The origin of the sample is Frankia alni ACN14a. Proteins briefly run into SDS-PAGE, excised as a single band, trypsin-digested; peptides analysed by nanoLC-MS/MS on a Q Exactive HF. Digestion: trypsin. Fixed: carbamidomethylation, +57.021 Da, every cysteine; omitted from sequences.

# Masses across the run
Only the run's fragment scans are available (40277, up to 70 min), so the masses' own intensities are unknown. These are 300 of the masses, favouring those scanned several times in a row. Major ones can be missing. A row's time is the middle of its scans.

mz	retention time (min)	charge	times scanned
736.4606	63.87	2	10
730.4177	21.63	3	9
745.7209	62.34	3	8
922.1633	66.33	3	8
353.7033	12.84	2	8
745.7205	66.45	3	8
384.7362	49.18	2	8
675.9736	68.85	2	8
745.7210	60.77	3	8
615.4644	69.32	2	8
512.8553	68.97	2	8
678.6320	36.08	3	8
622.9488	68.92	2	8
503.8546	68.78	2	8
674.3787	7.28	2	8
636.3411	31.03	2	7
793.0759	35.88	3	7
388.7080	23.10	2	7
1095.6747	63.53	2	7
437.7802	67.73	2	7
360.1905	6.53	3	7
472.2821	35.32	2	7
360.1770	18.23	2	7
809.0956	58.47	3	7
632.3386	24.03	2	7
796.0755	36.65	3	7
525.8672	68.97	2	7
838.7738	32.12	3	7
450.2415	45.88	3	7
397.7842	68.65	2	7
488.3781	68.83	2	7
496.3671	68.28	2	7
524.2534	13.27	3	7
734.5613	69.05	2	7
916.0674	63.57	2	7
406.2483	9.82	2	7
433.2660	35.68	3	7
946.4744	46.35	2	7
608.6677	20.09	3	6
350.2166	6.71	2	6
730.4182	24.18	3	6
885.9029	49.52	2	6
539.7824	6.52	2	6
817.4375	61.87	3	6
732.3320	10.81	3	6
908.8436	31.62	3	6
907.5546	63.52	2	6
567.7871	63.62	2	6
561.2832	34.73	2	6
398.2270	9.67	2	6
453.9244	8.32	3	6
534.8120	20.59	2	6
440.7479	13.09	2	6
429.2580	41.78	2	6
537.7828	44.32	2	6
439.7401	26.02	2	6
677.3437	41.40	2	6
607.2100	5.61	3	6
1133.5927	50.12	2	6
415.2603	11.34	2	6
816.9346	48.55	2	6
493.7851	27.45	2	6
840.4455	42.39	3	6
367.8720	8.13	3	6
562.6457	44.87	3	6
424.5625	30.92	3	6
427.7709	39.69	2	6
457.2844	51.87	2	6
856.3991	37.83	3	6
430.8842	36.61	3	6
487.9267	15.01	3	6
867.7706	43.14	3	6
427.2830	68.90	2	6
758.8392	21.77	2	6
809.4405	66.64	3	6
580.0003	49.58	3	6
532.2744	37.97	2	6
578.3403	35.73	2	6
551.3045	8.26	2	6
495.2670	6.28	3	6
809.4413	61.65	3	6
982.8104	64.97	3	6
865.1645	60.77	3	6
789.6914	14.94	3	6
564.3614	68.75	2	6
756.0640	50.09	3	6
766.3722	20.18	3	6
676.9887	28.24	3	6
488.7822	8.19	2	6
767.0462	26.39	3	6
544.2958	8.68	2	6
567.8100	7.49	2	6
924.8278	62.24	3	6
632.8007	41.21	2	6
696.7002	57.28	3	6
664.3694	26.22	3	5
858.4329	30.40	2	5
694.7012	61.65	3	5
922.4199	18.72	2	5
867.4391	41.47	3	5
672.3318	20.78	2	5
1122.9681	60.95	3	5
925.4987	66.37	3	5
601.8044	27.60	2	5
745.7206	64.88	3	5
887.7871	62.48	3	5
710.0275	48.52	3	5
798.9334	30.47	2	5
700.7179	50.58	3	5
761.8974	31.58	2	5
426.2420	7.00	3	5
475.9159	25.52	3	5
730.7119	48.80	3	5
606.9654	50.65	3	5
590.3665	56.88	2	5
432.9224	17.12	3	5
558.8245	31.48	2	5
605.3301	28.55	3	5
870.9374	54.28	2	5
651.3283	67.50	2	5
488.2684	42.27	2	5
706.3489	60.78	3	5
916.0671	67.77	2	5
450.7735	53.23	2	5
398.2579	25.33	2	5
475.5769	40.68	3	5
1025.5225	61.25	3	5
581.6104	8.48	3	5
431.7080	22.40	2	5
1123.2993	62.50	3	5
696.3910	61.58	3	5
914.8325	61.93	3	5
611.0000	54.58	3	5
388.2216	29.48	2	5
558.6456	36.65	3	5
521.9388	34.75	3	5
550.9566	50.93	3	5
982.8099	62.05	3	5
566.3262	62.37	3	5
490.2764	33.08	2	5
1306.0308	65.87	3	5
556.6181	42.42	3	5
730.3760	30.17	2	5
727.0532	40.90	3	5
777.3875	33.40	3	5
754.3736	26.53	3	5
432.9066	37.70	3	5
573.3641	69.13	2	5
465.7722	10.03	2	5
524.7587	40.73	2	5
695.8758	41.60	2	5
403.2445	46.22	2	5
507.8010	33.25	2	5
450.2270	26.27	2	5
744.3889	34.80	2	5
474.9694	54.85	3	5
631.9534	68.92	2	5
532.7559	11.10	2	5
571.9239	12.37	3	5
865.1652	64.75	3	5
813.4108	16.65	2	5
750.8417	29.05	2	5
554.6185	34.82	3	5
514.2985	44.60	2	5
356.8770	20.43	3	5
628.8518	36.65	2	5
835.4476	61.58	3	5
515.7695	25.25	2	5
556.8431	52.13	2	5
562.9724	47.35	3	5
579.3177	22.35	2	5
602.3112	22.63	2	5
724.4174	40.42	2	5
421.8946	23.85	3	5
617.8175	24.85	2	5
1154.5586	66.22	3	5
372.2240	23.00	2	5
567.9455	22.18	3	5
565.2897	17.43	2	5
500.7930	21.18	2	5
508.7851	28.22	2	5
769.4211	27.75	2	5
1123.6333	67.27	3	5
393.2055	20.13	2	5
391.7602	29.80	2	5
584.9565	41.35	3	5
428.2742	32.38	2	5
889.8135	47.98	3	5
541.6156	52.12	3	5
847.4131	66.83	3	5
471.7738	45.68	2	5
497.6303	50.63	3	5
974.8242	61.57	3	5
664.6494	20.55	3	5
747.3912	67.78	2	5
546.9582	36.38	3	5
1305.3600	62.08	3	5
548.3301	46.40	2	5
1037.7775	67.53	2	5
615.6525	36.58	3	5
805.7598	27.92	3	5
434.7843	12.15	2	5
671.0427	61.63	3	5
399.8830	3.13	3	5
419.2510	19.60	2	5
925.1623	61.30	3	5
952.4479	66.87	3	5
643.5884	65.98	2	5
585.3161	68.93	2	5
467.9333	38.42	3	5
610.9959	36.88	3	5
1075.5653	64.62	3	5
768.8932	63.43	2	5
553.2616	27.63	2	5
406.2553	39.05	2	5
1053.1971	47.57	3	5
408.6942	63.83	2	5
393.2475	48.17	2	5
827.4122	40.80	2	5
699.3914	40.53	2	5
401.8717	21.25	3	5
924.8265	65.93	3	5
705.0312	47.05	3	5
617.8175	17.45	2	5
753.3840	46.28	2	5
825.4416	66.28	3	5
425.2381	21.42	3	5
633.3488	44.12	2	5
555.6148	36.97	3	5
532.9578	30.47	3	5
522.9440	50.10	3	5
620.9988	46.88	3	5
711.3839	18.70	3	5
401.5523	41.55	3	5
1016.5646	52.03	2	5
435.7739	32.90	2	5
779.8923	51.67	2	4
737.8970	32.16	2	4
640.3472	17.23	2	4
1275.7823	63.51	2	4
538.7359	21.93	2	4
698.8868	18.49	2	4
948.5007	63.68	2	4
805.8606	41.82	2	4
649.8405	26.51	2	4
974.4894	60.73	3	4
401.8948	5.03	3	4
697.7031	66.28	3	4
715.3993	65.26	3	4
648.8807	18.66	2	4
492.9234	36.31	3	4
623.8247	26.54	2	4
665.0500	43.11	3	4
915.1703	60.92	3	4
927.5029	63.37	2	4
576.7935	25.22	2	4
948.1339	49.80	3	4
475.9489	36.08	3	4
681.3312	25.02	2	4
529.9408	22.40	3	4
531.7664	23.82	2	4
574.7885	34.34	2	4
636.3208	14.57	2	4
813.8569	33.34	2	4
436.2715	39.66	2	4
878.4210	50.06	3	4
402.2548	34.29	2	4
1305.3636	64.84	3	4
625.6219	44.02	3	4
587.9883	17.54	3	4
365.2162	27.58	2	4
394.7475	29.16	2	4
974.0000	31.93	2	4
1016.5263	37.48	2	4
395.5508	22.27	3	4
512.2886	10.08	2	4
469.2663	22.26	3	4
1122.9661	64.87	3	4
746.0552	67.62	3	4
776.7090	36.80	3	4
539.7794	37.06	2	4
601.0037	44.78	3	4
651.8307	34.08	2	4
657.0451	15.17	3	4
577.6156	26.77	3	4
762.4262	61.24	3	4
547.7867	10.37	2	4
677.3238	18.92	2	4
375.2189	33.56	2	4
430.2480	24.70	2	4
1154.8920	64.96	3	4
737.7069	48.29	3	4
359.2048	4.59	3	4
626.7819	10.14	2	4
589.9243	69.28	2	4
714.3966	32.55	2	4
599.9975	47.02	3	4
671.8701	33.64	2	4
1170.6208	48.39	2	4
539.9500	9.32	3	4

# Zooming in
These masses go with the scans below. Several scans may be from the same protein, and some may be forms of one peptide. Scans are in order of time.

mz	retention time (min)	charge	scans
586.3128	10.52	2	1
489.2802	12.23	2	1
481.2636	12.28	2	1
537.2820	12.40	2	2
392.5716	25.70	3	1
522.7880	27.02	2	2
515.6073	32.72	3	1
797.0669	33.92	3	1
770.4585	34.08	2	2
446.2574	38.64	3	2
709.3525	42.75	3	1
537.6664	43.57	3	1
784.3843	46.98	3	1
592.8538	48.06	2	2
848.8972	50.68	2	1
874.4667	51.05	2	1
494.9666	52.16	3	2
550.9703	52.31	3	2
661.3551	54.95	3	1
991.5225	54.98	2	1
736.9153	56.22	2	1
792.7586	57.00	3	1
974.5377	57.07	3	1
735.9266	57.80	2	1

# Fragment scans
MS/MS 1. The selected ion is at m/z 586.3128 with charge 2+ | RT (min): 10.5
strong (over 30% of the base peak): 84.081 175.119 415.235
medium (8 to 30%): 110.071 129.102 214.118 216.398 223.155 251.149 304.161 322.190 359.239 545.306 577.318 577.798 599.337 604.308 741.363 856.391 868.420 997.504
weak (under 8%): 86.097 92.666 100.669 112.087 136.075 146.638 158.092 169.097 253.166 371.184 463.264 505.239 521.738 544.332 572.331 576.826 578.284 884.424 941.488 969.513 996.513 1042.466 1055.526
Potential peptides:
1. VNEQRGEALR (confidence 90%)
Peak annotations: 86.097 is immonium L/I, 112.087 is immonium R-NH3, 158.092 is y1-NH3, 175.119 is y1, 214.118 is b2, 359.239 is y3, 415.235 is y7++, 545.306 is y5, 577.798 is parent-NH3++, 884.424 is b8, 941.488 is y8-NH3, 969.513 is a9, 997.504 is b9, 1055.526 is y9-NH3
Apparently also in the isolation window: KWDHVSQDR, charge 2, m/z 585.79; its peaks: 505.239 is y4, 604.308 is y5, 741.363 is y6, 856.391 is y7, 1042.466 is y8

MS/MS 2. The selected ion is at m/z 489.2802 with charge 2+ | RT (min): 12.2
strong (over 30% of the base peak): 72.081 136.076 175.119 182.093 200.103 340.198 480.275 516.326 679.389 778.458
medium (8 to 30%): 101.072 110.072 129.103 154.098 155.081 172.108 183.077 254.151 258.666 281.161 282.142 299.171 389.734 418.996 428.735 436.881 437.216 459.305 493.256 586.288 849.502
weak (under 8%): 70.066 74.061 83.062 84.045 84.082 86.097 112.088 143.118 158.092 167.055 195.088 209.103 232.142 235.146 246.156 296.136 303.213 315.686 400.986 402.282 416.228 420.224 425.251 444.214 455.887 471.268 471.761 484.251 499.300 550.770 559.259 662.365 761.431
Potential peptides:
1. QAVYGGVKR (confidence 99%)
Peak annotations: 72.081 is immonium V, 84.045 is immonium Q-NH3, 84.082 is immonium K-NH3, 101.072 is a1, 112.088 is immonium R-NH3, 136.076 is immonium Y, 158.092 is y1-NH3, 172.108 is a2, 175.119 is y1, 182.093 is b2-H2O, 183.077 is b2-NH3, 200.103 is b2, 258.666 is y5++, 281.161 is b3-H2O, 282.142 is b3-NH3, 299.171 is b3, 303.213 is y2, 340.198 is y6++, 389.734 is y7++, 402.282 is y3, 425.251 is y8++, 459.305 is y4, 480.275 is parent-H2O++, 499.300 is y5-NH3, 516.326 is y5, 662.365 is y6-NH3, 679.389 is y6, 761.431 is y7-NH3, 778.458 is y7, 849.502 is y8

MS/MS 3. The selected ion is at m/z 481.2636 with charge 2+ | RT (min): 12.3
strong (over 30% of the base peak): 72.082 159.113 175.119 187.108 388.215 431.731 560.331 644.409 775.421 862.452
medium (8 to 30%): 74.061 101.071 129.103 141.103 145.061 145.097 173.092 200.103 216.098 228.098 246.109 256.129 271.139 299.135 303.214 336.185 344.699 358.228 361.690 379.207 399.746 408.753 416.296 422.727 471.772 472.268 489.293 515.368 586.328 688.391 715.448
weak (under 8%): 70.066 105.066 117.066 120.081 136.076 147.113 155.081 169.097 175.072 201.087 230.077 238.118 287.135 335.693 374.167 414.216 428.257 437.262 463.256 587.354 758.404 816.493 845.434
Potential peptides:
1. VSSQAWKR (confidence 99%)
Peak annotations: 72.082 is immonium V, 101.071 is immonium Q, 159.113 is a2, 169.097 is b2-H2O, 175.072 is internal SS, 175.119 is y1, 187.108 is b2, 200.103 is internal QA, 216.098 is internal SQ, 256.129 is b3-H2O, 287.135 is internal SQA, 303.214 is y2, 336.185 is y5-NH3++, 344.699 is y5++, 374.167 is internal SSQA, 379.207 is y6-H2O++, 388.215 is y6++, 422.727 is y7-H2O++, 431.731 is y7++, 489.293 is y3, 560.331 is y4, 688.391 is y5, 775.421 is y6, 845.434 is y7-NH3, 862.452 is y7
Apparently also in the isolation window: SGTAEVLRK, charge 2, m/z 480.78; its peaks: 145.061 is b2, 147.113 is y1, 246.109 is b3, 416.296 is y3, 515.368 is y4, 644.409 is y5, 715.448 is y6, 816.493 is y7

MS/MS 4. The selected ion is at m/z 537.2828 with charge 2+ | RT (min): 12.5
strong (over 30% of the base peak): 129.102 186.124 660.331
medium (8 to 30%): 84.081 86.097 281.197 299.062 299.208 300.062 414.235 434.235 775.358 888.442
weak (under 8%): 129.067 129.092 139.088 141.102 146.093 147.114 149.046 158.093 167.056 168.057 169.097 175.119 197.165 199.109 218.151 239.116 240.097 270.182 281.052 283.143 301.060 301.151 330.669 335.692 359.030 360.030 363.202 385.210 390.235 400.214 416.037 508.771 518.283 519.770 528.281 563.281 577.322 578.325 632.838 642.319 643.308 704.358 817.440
Potential peptides:
1. GKLDPEASTR (confidence 99%)
Peak annotations: 84.081 is immonium K-NH3, 86.097 is immonium L/I, 158.093 is y1-NH3, 169.097 is b2-NH3, 175.119 is y1, 186.124 is b2, 281.197 is b3-H2O, 299.208 is b3, 330.669 is y6++, 363.202 is y3, 414.235 is b4, 434.235 is y4, 508.771 is y9++, 528.281 is parent-H2O++, 563.281 is y5, 642.319 is y6-H2O, 643.308 is y6-NH3, 660.331 is y6, 775.358 is y7, 888.442 is y8

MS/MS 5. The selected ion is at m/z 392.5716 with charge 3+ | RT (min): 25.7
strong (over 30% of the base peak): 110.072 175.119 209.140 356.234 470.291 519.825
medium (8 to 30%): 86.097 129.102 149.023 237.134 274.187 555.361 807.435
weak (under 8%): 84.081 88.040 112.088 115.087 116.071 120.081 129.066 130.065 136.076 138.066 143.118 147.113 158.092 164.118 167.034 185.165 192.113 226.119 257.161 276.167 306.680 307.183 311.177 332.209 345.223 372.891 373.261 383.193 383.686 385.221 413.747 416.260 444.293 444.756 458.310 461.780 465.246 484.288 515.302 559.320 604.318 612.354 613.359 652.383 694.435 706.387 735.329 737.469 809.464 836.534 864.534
Potential peptides:
1. HVLDRPLGIR (confidence 99%)
Peak annotations: 86.097 is immonium L/I, 88.040 is immonium D, 110.072 is immonium H, 112.088 is immonium R-NH3, 158.092 is y1-NH3, 175.119 is y1, 209.140 is a2, 237.134 is b2, 276.167 is y7+++, 311.177 is b5++, 332.209 is b3-H2O, 345.223 is y3, 356.234 is y6++, 385.221 is internal LDR, 413.747 is y7++, 444.756 is b8++, 458.310 is y4, 461.780 is y8-NH3++, 465.246 is b4, 470.291 is y8++, 484.288 is internal VLDR, 519.825 is y9++, 555.361 is y5, 604.318 is b5-NH3, 694.435 is y6-NH3, 809.464 is y7-NH3
Apparently also in the isolation window: AGDKTFDAVVR, charge 3, m/z 393.54; its peaks: 129.066 is b2, 274.187 is y2, 444.293 is y4, 559.320 is y5, 706.387 is y6, 735.329 is b7, 807.435 is y7

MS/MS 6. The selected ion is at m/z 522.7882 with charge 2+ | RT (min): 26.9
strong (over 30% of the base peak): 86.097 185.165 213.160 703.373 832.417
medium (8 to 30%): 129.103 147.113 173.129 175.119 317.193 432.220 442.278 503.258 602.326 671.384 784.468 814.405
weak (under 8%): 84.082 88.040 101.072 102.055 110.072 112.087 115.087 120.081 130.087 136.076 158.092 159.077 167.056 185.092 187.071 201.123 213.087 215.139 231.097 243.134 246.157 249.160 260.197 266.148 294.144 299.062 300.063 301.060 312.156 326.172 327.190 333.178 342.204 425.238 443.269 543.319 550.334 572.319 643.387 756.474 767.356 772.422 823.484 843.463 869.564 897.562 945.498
Potential peptides:
1. VIETVADAAR (confidence 99%)
Peak annotations: 86.097 is immonium L/I, 88.040 is immonium D, 102.055 is immonium E, 112.087 is immonium R-NH3, 158.092 is y1-NH3, 159.077 is internal AD-CO, 173.129 is internal TV-CO, 175.119 is y1, 185.165 is a2, 187.071 is internal AD, 201.123 is internal TV, 213.087 is internal ET-H2O, 213.160 is b2, 215.139 is internal IE-CO, 231.097 is internal ET, 243.134 is internal IE, 246.157 is y2, 317.193 is y3, 342.204 is b3, 425.238 is b4-H2O, 432.220 is y4, 503.258 is y5, 602.326 is y6, 703.373 is y7, 814.405 is y8-H2O, 832.417 is y8, 945.498 is y9

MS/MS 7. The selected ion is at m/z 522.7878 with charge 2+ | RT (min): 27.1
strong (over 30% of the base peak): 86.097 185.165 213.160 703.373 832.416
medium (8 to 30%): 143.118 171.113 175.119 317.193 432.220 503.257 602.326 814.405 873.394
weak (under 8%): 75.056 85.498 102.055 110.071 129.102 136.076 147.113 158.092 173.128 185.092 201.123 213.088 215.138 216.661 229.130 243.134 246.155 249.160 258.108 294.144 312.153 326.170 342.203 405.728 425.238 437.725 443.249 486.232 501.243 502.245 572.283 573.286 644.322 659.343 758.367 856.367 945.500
Same precursor as scan 6 and at about the same time. The peaks in common include that scan's y2, y3, y4, y5, y6, y7, y8 and y9.
Potential peptides:
1. VIETVADAAR (confidence 99%)
Peak annotations: 86.097 is immonium L/I, 102.055 is immonium E, 143.118 is internal VA-CO, 158.092 is y1-NH3, 171.113 is internal VA, 173.128 is internal TV-CO, 175.119 is y1, 185.165 is a2, 201.123 is internal TV, 213.160 is b2, 215.138 is internal IE-CO, 229.130 is y2-NH3, 243.134 is internal IE, 246.155 is y2, 258.108 is internal ADA, 317.193 is y3, 342.203 is b3, 425.238 is b4-H2O, 432.220 is y4, 443.249 is b4, 486.232 is y5-NH3, 503.257 is y5, 602.326 is y6, 703.373 is y7, 814.405 is y8-H2O, 832.416 is y8, 945.500 is y9

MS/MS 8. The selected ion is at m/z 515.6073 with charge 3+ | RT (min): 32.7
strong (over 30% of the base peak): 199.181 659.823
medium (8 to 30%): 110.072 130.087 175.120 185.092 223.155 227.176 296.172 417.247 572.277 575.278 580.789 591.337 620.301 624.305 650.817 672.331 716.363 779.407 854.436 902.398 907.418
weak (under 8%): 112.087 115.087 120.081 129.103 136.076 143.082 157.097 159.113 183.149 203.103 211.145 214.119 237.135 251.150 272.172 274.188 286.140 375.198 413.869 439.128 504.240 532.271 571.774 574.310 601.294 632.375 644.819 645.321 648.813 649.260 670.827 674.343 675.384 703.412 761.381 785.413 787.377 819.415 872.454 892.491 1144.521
Potential peptides:
1. LIASPRPYDDIER (confidence 99%)
Peak annotations: 112.087 is immonium R-NH3, 136.076 is immonium Y, 157.097 is internal SP-CO, 175.120 is y1, 185.092 is internal SP, 199.181 is a2, 227.176 is b2, 417.247 is y3, 532.271 is y4, 572.277 is y9-NH3++, 580.789 is y9++, 624.305 is y10++, 650.817 is y11-H2O++, 659.823 is y11++, 716.363 is y12++, 907.418 is y7

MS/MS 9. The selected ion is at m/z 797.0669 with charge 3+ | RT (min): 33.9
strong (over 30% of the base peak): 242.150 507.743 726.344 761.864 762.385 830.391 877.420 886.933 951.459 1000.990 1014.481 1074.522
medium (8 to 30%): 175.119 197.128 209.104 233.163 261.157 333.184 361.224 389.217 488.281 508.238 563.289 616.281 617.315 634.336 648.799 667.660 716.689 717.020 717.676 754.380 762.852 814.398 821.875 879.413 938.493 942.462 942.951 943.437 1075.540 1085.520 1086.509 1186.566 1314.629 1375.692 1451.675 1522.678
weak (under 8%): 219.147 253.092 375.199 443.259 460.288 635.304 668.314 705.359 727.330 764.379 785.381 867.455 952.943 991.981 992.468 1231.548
Potential peptides:
1. GALFVELHAHQTAHDGAAMVASR (confidence 99%)
Peak annotations: 175.119 is y1, 209.104 is internal HA, 242.150 is b3, 253.092 is internal HD, 333.184 is y3, 361.224 is a4, 389.217 is b4, 460.288 is a5, 488.281 is b5, 507.743 is y10++, 563.289 is y5, 617.315 is y6-NH3, 634.336 is y6, 648.799 is y13-H2O++, 705.359 is y7, 716.689 is y20+++, 717.020 is y20+++ isotope, 726.344 is y14++, 754.380 is y21+++, 761.864 is y15++, 762.385 is y8, 814.398 is b15++, 821.875 is y16-NH3++, 830.391 is y16++, 867.455 is b8, 877.420 is y9, 886.933 is y17++, 938.493 is b9, 942.462 is y18-H2O++, 942.951 is y18-NH3++, 951.459 is y18++, 991.981 is y19-H2O++, 992.468 is y19-NH3++, 1000.990 is y19++, 1014.481 is y10, 1074.522 is y20++, 1085.520 is y11, 1186.566 is y12, 1314.629 is y13, 1375.692 is b13, 1451.675 is y14

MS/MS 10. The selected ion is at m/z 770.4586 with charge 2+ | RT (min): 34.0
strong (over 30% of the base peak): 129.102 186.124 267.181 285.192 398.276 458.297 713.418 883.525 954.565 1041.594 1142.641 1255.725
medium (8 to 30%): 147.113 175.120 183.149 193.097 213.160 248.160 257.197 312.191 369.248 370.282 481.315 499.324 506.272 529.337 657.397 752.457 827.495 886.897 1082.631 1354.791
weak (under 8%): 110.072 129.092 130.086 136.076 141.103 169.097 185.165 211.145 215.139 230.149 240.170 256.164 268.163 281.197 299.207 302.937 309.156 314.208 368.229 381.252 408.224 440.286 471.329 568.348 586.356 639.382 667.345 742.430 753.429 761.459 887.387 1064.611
Potential peptides:
1. GKVLTSALGPSAPLTK (confidence 99%)
Peak annotations: 129.102 is y1-H2O, 130.086 is y1-NH3, 147.113 is y1, 169.097 is b2-NH3, 183.149 is internal PL-CO, 185.165 is internal VL-CO, 186.124 is b2, 211.145 is internal PL, 213.160 is internal VL, 215.139 is internal LT, 230.149 is y2-H2O, 248.160 is y2, 257.197 is a3, 267.181 is b3-H2O, 268.163 is b3-NH3, 285.192 is b3, 312.191 is internal PLT, 314.208 is internal VLT, 370.282 is a4, 381.252 is b4-NH3, 398.276 is b4, 440.286 is y4-H2O, 458.297 is y4, 471.329 is a5, 481.315 is b5-H2O, 499.324 is b5, 529.337 is y5, 568.348 is b6-H2O, 586.356 is b6, 639.382 is b7-H2O, 657.397 is b7, 713.418 is y7, 761.459 is parent-H2O++, 827.495 is b9, 883.525 is y9, 954.565 is y10, 1041.594 is y11, 1064.611 is b12-H2O, 1142.641 is y12, 1255.725 is y13, 1354.791 is y14

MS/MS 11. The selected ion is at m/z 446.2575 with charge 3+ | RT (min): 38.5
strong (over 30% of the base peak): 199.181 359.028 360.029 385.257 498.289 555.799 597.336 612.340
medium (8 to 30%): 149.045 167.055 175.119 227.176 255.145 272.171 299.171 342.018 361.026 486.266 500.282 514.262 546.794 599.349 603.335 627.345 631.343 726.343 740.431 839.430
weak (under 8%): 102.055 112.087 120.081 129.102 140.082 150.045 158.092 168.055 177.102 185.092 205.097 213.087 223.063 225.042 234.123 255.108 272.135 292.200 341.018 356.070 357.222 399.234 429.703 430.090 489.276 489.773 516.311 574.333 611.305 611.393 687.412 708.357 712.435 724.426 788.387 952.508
Potential peptides:
1. LIDRIEPDLPR (confidence 99%)
Peak annotations: 102.055 is immonium E, 112.087 is immonium R-NH3, 158.092 is y1-NH3, 175.119 is y1, 185.092 is internal PD-CO, 199.181 is a2, 213.087 is internal PD, 227.176 is b2, 255.145 is y2-NH3, 272.135 is internal DR, 272.171 is y2, 299.171 is y5++, 385.257 is y3, 399.234 is internal RIE, 489.276 is y8-H2O++, 489.773 is y8-NH3++, 498.289 is y8++, 500.282 is y4, 514.262 is internal DRIE, 546.794 is y9-H2O++, 555.799 is y9++, 597.336 is y5, 603.335 is y10-H2O++, 611.393 is b5, 612.340 is y10++, 712.435 is a6, 740.431 is b6, 952.508 is b8

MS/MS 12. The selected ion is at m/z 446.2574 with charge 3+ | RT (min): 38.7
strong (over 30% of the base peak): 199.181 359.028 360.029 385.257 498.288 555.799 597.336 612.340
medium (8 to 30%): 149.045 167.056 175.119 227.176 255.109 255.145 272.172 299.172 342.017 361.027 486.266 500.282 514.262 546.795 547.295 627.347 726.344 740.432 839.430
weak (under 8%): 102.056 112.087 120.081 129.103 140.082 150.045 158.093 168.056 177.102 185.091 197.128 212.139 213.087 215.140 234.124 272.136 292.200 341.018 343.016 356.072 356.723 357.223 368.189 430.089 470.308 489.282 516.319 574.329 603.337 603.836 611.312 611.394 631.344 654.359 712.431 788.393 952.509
The same precursor as scan 11 and at about the same time. Recurring here: scan 11's y2, y3, y4, y5, y5++, y8++, y9++ and y10++.
Potential peptides:
1. LIDRIEPDLPR (confidence 99%)
Peak annotations: 102.056 is immonium E, 112.087 is immonium R-NH3, 158.093 is y1-NH3, 175.119 is y1, 185.091 is internal PD-CO, 199.181 is a2, 213.087 is internal PD, 227.176 is b2, 255.145 is y2-NH3, 272.136 is internal DR, 272.172 is y2, 299.172 is y5++, 385.257 is y3, 489.282 is y8-H2O++, 498.288 is y8++, 500.282 is y4, 514.262 is internal DRIE, 546.795 is y9-H2O++, 547.295 is y9-H2O++ isotope, 555.799 is y9++, 597.336 is y5, 603.337 is y10-H2O++, 603.836 is y10-H2O++ isotope, 611.394 is b5, 612.340 is y10++, 712.431 is a6, 740.432 is b6, 952.509 is b8

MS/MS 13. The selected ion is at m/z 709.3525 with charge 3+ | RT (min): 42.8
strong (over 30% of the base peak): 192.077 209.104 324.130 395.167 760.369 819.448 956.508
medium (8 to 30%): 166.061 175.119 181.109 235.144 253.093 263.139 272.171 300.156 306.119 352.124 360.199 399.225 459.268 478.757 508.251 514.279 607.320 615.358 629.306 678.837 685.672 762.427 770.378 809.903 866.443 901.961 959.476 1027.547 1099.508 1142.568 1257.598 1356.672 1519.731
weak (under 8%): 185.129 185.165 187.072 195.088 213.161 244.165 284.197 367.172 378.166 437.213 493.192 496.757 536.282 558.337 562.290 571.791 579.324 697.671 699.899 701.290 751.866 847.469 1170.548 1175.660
Potential peptides:
1. AHDALVYVDDAHGFGVVGQR (confidence 99%)
Peak annotations: 175.119 is y1, 181.109 is a2, 185.129 is internal AL, 185.165 is internal LV-CO, 187.072 is internal DA, 195.088 is internal HG, 209.104 is b2, 213.161 is internal LV, 235.144 is internal VY-CO, 253.093 is internal HD, 263.139 is internal VY, 284.197 is internal ALV, 300.156 is internal DAL, 306.119 is b3-H2O, 324.130 is b3, 360.199 is y3, 367.172 is a4, 378.166 is internal YVD, 395.167 is b4, 399.225 is internal DALV, 437.213 is internal HDAL, 459.268 is y4, 478.757 is y9++, 493.192 is internal YVDD, 508.251 is b5, 514.279 is y10++, 558.337 is y5, 571.791 is y11++, 579.324 is a6, 607.320 is b6, 615.358 is y6, 629.306 is y12++, 678.837 is y13++, 685.672 is y19+++, 760.369 is y14++, 762.427 is y7, 770.378 is b7, 809.903 is y15++, 819.448 is y8, 866.443 is y16++, 901.961 is y17++, 956.508 is y9, 959.476 is y18++, 1027.547 is y10, 1099.508 is b10, 1142.568 is y11, 1170.548 is b11, 1257.598 is y12, 1356.672 is y13, 1519.731 is y14

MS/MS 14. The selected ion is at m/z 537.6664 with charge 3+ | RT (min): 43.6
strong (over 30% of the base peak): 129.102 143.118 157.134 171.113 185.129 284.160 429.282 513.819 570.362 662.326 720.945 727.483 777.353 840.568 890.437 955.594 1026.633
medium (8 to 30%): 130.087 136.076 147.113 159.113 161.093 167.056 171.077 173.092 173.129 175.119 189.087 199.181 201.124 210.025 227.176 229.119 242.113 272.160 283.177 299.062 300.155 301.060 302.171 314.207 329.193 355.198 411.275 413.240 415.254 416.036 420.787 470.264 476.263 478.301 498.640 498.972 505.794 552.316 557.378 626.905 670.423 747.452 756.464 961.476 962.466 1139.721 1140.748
Potential peptides:
1. VATSLLADLGIKPGKK (confidence 99%)
Peak annotations: 129.102 is y1-H2O, 130.087 is y1-NH3, 143.118 is a2, 147.113 is y1, 161.093 is internal TS-CO, 171.077 is internal TS-H2O, 171.113 is b2, 173.092 is internal AT, 173.129 is internal SL-CO, 189.087 is internal TS, 199.181 is internal LL-CO, 201.124 is internal SL, 227.176 is internal LL, 229.119 is internal DL, 272.160 is b3, 283.177 is internal KPG, 284.160 is internal TSL-H2O, 300.155 is internal LAD, 302.171 is internal TSL, 314.207 is internal SLL, 411.275 is y4-H2O, 415.254 is internal TSLL, 420.787 is y8++, 429.282 is y4, 478.301 is y9++, 513.819 is y10++, 557.378 is y5, 570.362 is y11++, 626.905 is y12++, 670.423 is y13++, 720.945 is y14++, 727.483 is y7, 747.452 is y15-H2O++, 756.464 is y15++, 840.568 is y8, 955.594 is y9, 1026.633 is y10, 1139.721 is y11
Apparently also in the isolation window: LALDGEFGPR, charge 2, m/z 537.78; its peaks: 175.119 is y1, 185.129 is b2, 329.193 is y3, 413.240 is b4, 470.264 is b5, 476.263 is y4, 662.326 is y6, 777.353 is y7, 890.437 is y8, 961.476 is y9

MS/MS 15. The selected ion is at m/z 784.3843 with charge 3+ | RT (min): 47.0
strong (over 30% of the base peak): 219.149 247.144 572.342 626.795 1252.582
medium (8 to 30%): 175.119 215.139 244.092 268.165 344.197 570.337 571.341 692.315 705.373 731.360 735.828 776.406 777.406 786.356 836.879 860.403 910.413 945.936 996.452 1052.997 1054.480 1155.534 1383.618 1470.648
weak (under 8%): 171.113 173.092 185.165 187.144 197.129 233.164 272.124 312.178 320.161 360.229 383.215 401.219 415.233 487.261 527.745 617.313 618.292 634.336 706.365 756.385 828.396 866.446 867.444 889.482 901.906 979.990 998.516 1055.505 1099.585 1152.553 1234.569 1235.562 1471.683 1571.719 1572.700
Potential peptides:
1. VFLTAFTTSMPTGHENSFAHR (confidence 90%)
Peak annotations: 173.092 is internal TA, 175.119 is y1, 187.144 is internal LT-CO, 197.129 is internal LT-H2O, 215.139 is internal LT, 219.149 is a2, 244.092 is internal EN, 247.144 is b2, 312.178 is y2, 320.161 is internal TAF, 360.229 is b3, 383.215 is y3, 527.745 is y9++, 617.313 is y5, 626.795 is y11++, 692.315 is y12++, 731.360 is y6, 735.828 is y13++, 786.356 is y14++, 836.879 is y15++, 860.403 is y7, 901.906 is y16-NH3++, 910.413 is y16++, 945.936 is y17++, 996.452 is y18++, 1052.997 is y19++, 1054.480 is y9, 1155.534 is y10, 1234.569 is y11-H2O, 1235.562 is y11-NH3, 1252.582 is y11, 1383.618 is y12, 1470.648 is y13, 1571.719 is y14

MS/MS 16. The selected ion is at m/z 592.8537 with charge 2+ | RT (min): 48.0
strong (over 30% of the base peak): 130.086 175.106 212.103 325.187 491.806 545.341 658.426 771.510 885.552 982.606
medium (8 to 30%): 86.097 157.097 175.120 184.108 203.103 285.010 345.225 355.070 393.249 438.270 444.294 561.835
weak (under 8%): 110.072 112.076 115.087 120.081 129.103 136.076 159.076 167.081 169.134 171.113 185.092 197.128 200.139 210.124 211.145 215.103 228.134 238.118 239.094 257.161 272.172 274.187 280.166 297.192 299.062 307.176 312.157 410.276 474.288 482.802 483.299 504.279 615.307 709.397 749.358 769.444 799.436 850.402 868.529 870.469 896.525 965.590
Potential peptides:
1. TTPNLLTVAVR (confidence 99%)
Peak annotations: 86.097 is immonium L/I, 171.113 is internal VA, 175.106 is a2, 175.120 is y1, 184.108 is internal PN-CO, 185.092 is b2-H2O, 200.139 is internal NL-CO, 203.103 is b2, 212.103 is internal PN, 228.134 is internal NL, 257.161 is y2-NH3, 274.187 is y2, 325.187 is internal PNL, 345.225 is y3, 438.270 is internal PNLL, 444.294 is y4, 482.802 is y9-H2O++, 483.299 is y9-H2O++ isotope, 491.806 is y9++, 545.341 is y5, 658.426 is y6, 771.510 is y7, 868.529 is y8-NH3, 885.552 is y8, 982.606 is y9

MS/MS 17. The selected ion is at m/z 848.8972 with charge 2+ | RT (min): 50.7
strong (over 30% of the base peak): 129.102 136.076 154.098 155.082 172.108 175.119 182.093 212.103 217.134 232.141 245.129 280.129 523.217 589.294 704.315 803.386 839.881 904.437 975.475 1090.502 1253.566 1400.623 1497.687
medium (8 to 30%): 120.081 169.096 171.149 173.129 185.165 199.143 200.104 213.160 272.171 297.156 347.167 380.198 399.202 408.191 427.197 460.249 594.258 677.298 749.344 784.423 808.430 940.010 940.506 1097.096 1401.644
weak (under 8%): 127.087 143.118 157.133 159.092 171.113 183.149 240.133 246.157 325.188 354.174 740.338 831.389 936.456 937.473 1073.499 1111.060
Potential peptides:
1. QAPFYDATVDEIDGR (confidence 99%)
Peak annotations: 120.081 is immonium F, 136.076 is immonium Y, 169.096 is internal AP, 172.108 is a2, 175.119 is y1, 182.093 is b2-H2O, 200.104 is b2, 217.134 is internal PF-CO, 232.141 is y2, 245.129 is internal PF, 280.129 is b3-NH3, 297.156 is b3, 347.167 is y3, 408.191 is internal PFY, 427.197 is b4-NH3, 460.249 is y4, 523.217 is internal PFYD, 589.294 is y5, 594.258 is internal PFYDA, 704.315 is y6, 740.338 is y13-H2O++, 749.344 is y13++, 803.386 is y7, 839.881 is parent-H2O++, 904.437 is y8, 975.475 is y9, 1090.502 is y10, 1253.566 is y11, 1400.623 is y12, 1497.687 is y13

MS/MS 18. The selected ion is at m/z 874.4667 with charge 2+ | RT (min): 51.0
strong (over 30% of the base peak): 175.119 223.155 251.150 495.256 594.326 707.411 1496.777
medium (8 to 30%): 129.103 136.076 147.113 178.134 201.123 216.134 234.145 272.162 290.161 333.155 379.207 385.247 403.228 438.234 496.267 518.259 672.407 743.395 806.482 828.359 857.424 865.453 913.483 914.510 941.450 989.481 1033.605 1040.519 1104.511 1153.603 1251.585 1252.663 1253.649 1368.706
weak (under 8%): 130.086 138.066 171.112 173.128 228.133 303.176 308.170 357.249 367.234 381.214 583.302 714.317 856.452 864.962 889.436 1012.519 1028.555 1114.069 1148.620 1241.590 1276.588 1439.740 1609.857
Potential peptides:
1. HLGAGYDNLVLVGGFSK as its M+1 isotope (confidence 99%)
Peak annotations: 129.103 is y1-H2O, 130.086 is y1-NH3, 136.076 is immonium Y, 147.113 is y1, 171.112 is internal LG, 216.134 is y2-H2O, 223.155 is a2, 228.133 is internal NL, 234.145 is y2, 251.150 is b2, 290.161 is b3-H2O, 308.170 is b3, 379.207 is b4, 381.214 is y3, 438.234 is y4, 495.256 is y5, 594.326 is y6, 707.411 is y7, 714.317 is b7, 806.482 is y8, 828.359 is b8, 864.962 is parent-H2O++, 865.453 is parent-NH3++, 941.450 is b9, 1012.519 is a10, 1033.605 is y10, 1040.519 is b10, 1148.620 is y11, 1153.603 is b11, 1252.663 is b12, 1368.706 is y13, 1439.740 is y14, 1496.777 is y15, 1609.857 is y16

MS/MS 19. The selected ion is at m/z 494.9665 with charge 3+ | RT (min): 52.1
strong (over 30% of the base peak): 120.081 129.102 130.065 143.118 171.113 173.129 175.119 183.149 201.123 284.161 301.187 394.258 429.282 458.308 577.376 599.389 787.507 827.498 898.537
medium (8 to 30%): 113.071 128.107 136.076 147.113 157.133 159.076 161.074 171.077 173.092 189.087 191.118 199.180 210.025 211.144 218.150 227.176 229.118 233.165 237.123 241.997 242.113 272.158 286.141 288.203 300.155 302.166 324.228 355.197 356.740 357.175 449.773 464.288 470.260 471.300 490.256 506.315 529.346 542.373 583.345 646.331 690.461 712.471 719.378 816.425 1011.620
Against scan 14, this peptide measures about 128.10 Da lighter. The peaks in common include scan 14's b2, b3 and y1. Shifted by that mass, divided by the ion's charge: that scan's y4 to 301.187 (y3 here), y5 to 429.282 (y4 here), y7 to 599.389 (y6 here), y8 to 712.471 (y7 here), y8++ to 356.740 (y7++ here).
Potential peptides:
1. VATSLLADLGIKPGK (confidence 99%)
Peak annotations: 129.102 is y1-H2O, 143.118 is a2, 147.113 is y1, 171.113 is b2, 272.158 is b3, 284.161 is y3-NH3, 286.141 is internal DLG, 300.155 is internal LAD, 301.187 is y3, 356.740 is y7++, 357.175 is internal ADLG, 429.282 is y4, 449.773 is y9++, 506.315 is y10++, 583.345 is b12-NH3++, 599.389 is y6, 712.471 is y7, 827.498 is y8, 898.537 is y9, 1011.620 is y10

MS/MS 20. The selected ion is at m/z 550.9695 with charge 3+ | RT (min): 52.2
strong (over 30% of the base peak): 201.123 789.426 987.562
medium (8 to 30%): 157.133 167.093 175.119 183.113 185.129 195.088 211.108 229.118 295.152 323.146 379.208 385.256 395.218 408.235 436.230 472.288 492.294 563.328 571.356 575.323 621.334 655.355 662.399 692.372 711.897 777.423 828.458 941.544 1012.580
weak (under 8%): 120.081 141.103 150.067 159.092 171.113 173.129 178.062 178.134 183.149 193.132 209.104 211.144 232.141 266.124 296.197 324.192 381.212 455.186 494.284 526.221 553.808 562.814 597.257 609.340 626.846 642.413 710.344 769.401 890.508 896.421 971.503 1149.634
Potential peptides:
1. EVLGAGHPIDVALFGR (confidence 99%)
Peak annotations: 120.081 is immonium F, 157.133 is internal AL-CO, 167.093 is internal GH-CO, 171.113 is internal LG, 175.119 is y1, 183.149 is internal PI-CO, 185.129 is internal AL, 195.088 is internal GH, 201.123 is a2, 211.108 is b2-H2O, 211.144 is internal PI, 229.118 is b2, 232.141 is y2, 266.124 is internal AGH, 323.146 is internal GAGH, 324.192 is b3-H2O, 379.208 is y3, 381.212 is b4-H2O, 492.294 is y4, 494.284 is y9++, 553.808 is y10-H2O++, 562.814 is y10++, 563.328 is y5, 626.846 is y12++, 655.355 is y13++, 662.399 is y6, 711.897 is y14++, 777.423 is y7, 890.508 is y8, 971.503 is b10-H2O, 987.562 is y9

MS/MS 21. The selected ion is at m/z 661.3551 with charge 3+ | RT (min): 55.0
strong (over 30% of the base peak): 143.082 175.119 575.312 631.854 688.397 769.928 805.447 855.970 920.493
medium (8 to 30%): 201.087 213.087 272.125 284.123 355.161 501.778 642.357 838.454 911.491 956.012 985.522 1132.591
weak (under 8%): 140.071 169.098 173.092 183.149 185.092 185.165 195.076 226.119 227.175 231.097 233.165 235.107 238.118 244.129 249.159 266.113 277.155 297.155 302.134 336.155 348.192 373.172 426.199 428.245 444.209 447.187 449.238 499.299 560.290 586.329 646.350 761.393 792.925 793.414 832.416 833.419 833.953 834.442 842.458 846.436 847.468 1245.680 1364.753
Potential peptides:
1. AAETAYLLFFGRPQLER (confidence 99%)
Peak annotations: 143.082 is b2, 173.092 is internal TA, 175.119 is y1, 201.087 is internal AE, 213.087 is internal ET-H2O, 226.119 is internal PQ, 227.175 is internal LL, 231.097 is internal ET, 235.107 is internal AY, 244.129 is a3, 249.159 is internal YL-CO, 272.125 is b3, 277.155 is internal YL, 284.123 is internal AET-H2O, 302.134 is internal AET, 336.155 is internal TAY, 348.192 is internal AYL, 355.161 is b4-H2O, 373.172 is b4, 426.199 is b5-H2O, 428.245 is y7++, 444.209 is b5, 449.238 is internal TAYL, 501.778 is y8++, 575.312 is y9++, 631.854 is y10++, 642.357 is y5, 688.397 is y11++, 769.928 is y12++, 805.447 is y13++, 838.454 is y7-NH3, 855.970 is y14++, 911.491 is y15-H2O++, 920.493 is y15++, 956.012 is y16++, 985.522 is y8-NH3, 1132.591 is y9-NH3, 1245.680 is y10-NH3

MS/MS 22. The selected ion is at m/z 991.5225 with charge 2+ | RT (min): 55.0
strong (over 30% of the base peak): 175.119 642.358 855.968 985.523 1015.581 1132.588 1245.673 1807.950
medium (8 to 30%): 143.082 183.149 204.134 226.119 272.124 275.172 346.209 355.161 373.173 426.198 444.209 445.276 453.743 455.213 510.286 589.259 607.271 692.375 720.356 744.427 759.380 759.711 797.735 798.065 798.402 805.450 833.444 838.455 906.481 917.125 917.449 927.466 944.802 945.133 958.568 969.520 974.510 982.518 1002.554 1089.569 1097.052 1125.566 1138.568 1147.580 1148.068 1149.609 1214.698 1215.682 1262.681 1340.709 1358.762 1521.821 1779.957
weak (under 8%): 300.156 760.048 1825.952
The same neutral mass as scan 21, at another charge and at about the same time. Recurring here: scan 21's b2, b3, b4, b5, y1, y5, y13++ and y14++.
Potential peptides:
1. AAETAYLLFFGRPQLER (confidence 90%)
Peak annotations: 143.082 is b2, 175.119 is y1, 226.119 is internal PQ, 272.124 is b3, 355.161 is b4-H2O, 373.173 is b4, 426.198 is b5-H2O, 444.209 is b5, 589.259 is b6-H2O, 607.271 is b6, 642.358 is y5, 720.356 is b7, 805.450 is y13++, 833.444 is b8, 838.455 is y7-NH3, 855.968 is y14++, 982.518 is parent-H2O++, 985.523 is y8-NH3, 1002.554 is y8, 1132.588 is y9-NH3, 1149.609 is y9, 1245.673 is y10-NH3, 1262.681 is y10, 1340.709 is b12, 1358.762 is y11-NH3, 1521.821 is y12-NH3, 1807.950 is b16

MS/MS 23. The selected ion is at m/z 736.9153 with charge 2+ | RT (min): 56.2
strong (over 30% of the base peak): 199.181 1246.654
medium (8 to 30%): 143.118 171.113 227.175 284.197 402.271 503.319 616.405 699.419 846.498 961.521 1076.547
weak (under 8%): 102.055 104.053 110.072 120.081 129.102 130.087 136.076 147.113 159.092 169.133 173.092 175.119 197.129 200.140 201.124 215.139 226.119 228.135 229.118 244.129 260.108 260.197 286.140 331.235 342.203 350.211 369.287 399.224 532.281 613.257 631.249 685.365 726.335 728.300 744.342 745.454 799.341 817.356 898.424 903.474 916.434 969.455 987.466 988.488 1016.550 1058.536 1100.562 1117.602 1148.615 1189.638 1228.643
Potential peptides:
1. LIGLDDTELTAALK (confidence 99%)
Peak annotations: 102.055 is immonium E, 129.102 is y1-H2O, 130.087 is y1-NH3, 143.118 is internal IG-CO, 147.113 is y1, 171.113 is internal IG, 173.092 is internal TA, 197.129 is internal LT-H2O, 199.181 is a2, 201.124 is internal LD-CO, 215.139 is internal LT, 226.119 is internal TAA-H2O, 227.175 is b2, 229.118 is internal LD, 244.129 is internal TAA, 260.197 is y2, 284.197 is b3, 286.140 is internal GLD, 331.235 is y3, 399.224 is internal IGLD, 402.271 is y4, 503.319 is y5, 616.405 is y6, 846.498 is y8, 961.521 is y9, 1058.536 is y10-H2O, 1076.547 is y10, 1189.638 is y11, 1228.643 is y12-H2O, 1246.654 is y12

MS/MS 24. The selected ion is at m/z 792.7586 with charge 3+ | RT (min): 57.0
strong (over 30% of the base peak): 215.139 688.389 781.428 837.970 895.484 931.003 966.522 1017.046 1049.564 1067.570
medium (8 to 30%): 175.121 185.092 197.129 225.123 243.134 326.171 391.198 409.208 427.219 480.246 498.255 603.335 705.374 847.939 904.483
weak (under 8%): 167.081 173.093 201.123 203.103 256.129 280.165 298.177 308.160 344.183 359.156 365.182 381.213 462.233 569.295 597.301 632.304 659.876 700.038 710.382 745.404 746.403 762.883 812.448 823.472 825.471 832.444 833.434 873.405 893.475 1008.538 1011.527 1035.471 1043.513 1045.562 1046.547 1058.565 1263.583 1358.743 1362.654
Potential peptides:
1. ELTTAADLWGLRPELIASTYR (confidence 99%)
Peak annotations: 173.093 is internal TA, 175.121 is y1, 185.092 is internal TT-H2O, 203.103 is internal TT, 215.139 is a2, 225.123 is b2-H2O, 243.134 is b2, 326.171 is b3-H2O, 344.183 is b3, 359.156 is internal TAAD, 427.219 is b4-H2O, 498.255 is b5-H2O, 569.295 is b6-H2O, 597.301 is y5, 603.335 is y10++, 659.876 is y11++, 688.389 is y12++, 710.382 is y6, 781.428 is y13++, 823.472 is y7, 837.970 is y14++, 895.484 is y15++, 931.003 is y16++, 966.522 is y17++, 1008.538 is y18-NH3++, 1011.527 is b19-NH3++, 1017.046 is y18++, 1049.564 is y9, 1058.565 is y19-H2O++, 1067.570 is y19++, 1358.743 is y12-NH3

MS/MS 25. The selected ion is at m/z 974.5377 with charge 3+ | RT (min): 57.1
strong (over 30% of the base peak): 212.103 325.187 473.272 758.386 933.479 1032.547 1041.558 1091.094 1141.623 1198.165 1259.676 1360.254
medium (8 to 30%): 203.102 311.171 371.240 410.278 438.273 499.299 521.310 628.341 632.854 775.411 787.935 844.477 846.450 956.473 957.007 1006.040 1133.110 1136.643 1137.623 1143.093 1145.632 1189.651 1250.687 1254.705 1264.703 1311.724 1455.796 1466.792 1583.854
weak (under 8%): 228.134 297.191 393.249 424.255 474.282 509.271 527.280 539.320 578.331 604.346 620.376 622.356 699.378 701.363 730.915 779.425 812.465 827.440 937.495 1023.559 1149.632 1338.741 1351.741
Potential peptides:
1. TTPNLLTVAVRGDQPVNLVSAFEQPVR (confidence 99%)
Peak annotations: 203.102 is b2, 212.103 is internal PN, 228.134 is internal NL, 311.171 is internal PVN, 325.187 is internal PNL, 371.240 is y3, 424.255 is internal PVNL, 438.273 is internal PNLL, 499.299 is y4, 509.271 is b5-H2O, 527.280 is b5, 539.320 is internal PNLLT, 622.356 is b6-H2O, 628.341 is y5, 758.386 is y6-NH3, 775.411 is y6, 846.450 is y7, 933.479 is y8, 1006.040 is y18++, 1032.547 is y9, 1041.558 is y19++, 1091.094 is y20++, 1133.110 is y21-NH3++, 1141.623 is y21++, 1145.632 is y10, 1189.651 is y22-NH3++, 1198.165 is y22++, 1254.705 is y23++, 1259.676 is y11, 1311.724 is y24++, 1338.741 is b13, 1351.741 is y25-NH3++, 1360.254 is y25++, 1455.796 is y13, 1466.792 is b14, 1583.854 is y14

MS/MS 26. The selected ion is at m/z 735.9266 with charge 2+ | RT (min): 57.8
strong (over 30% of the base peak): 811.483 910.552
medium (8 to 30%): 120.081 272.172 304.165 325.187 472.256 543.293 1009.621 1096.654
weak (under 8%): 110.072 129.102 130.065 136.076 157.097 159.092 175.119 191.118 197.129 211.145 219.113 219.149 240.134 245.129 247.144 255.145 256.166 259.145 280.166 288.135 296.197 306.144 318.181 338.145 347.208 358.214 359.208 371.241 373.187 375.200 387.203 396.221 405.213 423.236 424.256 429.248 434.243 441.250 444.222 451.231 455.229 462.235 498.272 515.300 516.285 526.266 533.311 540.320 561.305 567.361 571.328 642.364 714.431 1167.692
Potential peptides:
1. GVFASVVPFPVVPR (confidence 99%)
Peak annotations: 120.081 is immonium F, 129.102 is a2, 157.097 is b2, 175.119 is y1, 191.118 is internal FA-CO, 197.129 is internal VP, 219.113 is internal FA, 219.149 is internal VF-CO, 245.129 is internal PF, 247.144 is internal VF, 255.145 is y2-NH3, 272.172 is y2, 288.135 is internal FAS-H2O, 296.197 is internal VVP, 304.165 is b3, 306.144 is internal FAS, 318.181 is internal VFA, 347.208 is a4, 371.241 is y3, 375.200 is b4, 405.213 is internal VFAS, 434.243 is a5, 441.250 is internal VPFP, 444.222 is b5-H2O, 462.235 is b5, 533.311 is a6, 540.320 is y10-NH3++, 543.293 is b6-H2O, 561.305 is b6, 567.361 is y5, 642.364 is b7-H2O, 714.431 is y6, 811.483 is y7, 910.552 is y8, 1009.621 is y9, 1096.654 is y10, 1167.692 is y11

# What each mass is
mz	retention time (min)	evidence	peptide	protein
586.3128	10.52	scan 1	VNEQRGEALR	8-amino-7-oxononanoate synthase (Q0RD74)
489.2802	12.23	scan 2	QAVYGGVKR	Type I-E CRISPR-associated protein Cas7/Cse4/CasC (Q0RTG8)
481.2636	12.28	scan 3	VSSQAWKR	Type I-E CRISPR-associated protein Cas7/Cse4/CasC (Q0RTG8)
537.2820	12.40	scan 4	GKLDPEASTR	Type I-E CRISPR-associated protein Cas7/Cse4/CasC (Q0RTG8)
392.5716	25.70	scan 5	HVLDRPLGIR	8-amino-7-oxononanoate synthase (Q0RD74)
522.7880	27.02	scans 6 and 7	VIETVADAAR	Type I-E CRISPR-associated protein Cas7/Cse4/CasC (Q0RTG8)
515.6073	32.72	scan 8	LIASPRPYDDIER	8-amino-7-oxononanoate synthase (Q0RD74)
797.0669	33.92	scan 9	GALFVELHAHQTAHDGAAMVASR	8-amino-7-oxononanoate synthase (Q0RD74)
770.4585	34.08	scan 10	GKVLTSALGPSAPLTK	Type I-E CRISPR-associated protein Cas7/Cse4/CasC (Q0RTG8)
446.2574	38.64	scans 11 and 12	LIDRIEPDLPR	Type I-E CRISPR-associated protein Cas7/Cse4/CasC (Q0RTG8)
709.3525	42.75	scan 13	AHDALVYVDDAHGFGVVGQR	8-amino-7-oxononanoate synthase (Q0RD74)
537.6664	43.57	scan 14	VATSLLADLGIKPGKK	Type I-E CRISPR-associated protein Cas7/Cse4/CasC (Q0RTG8)
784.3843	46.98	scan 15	VFLTAFTTSMPTGHENSFAHR	Type I-E CRISPR-associated protein Cas7/Cse4/CasC (Q0RTG8)
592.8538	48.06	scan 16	TTPNLLTVAVR	Type I-E CRISPR-associated protein Cas7/Cse4/CasC (Q0RTG8)
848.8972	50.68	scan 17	QAPFYDATVDEIDGR	8-amino-7-oxononanoate synthase (Q0RD74)
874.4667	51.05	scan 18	HLGAGYDNLVLVGGFSK as its M+1 isotope	8-amino-7-oxononanoate synthase (Q0RD74)
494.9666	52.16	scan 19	VATSLLADLGIKPGK	Type I-E CRISPR-associated protein Cas7/Cse4/CasC (Q0RTG8)
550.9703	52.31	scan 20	EVLGAGHPIDVALFGR	Type I-E CRISPR-associated protein Cas7/Cse4/CasC (Q0RTG8)
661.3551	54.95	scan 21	AAETAYLLFFGRPQLER	Type I-E CRISPR-associated protein Cas7/Cse4/CasC (Q0RTG8)
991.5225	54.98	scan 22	AAETAYLLFFGRPQLER	Type I-E CRISPR-associated protein Cas7/Cse4/CasC (Q0RTG8)
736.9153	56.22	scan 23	LIGLDDTELTAALK	Type I-E CRISPR-associated protein Cas7/Cse4/CasC (Q0RTG8)
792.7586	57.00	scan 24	ELTTAADLWGLRPELIASTYR	Type I-E CRISPR-associated protein Cas7/Cse4/CasC (Q0RTG8)
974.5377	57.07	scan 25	TTPNLLTVAVRGDQPVNLVSAFEQPVR	Type I-E CRISPR-associated protein Cas7/Cse4/CasC (Q0RTG8)
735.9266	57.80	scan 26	GVFASVVPFPVVPR	8-amino-7-oxononanoate synthase (Q0RD74)

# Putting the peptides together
- Scans 1, 5, 8, 9, 13, 17, 18 and 26: 8 peptides of 8-amino-7-oxononanoate synthase (FRAAL5974, Q0RD74). These scans cover residues 263-272, 281-295, 341-353, 385-407, 459-478, 496-512, 558-567 and 618-631 of its 675 residues.
- Scans 2, 3, 4, 6, 7, 10, 11, 12, 14, 15, 16, 19, 20, 21, 22, 23, 24 and 25: 15 peptides of Type I-E CRISPR-associated protein Cas7/Cse4/CasC (FRAAL0455, Q0RTG8). These scans cover residues 28-36, 39-46, 80-147, 153-168, 255-302, 319-339 and 347-372 of its 380 residues.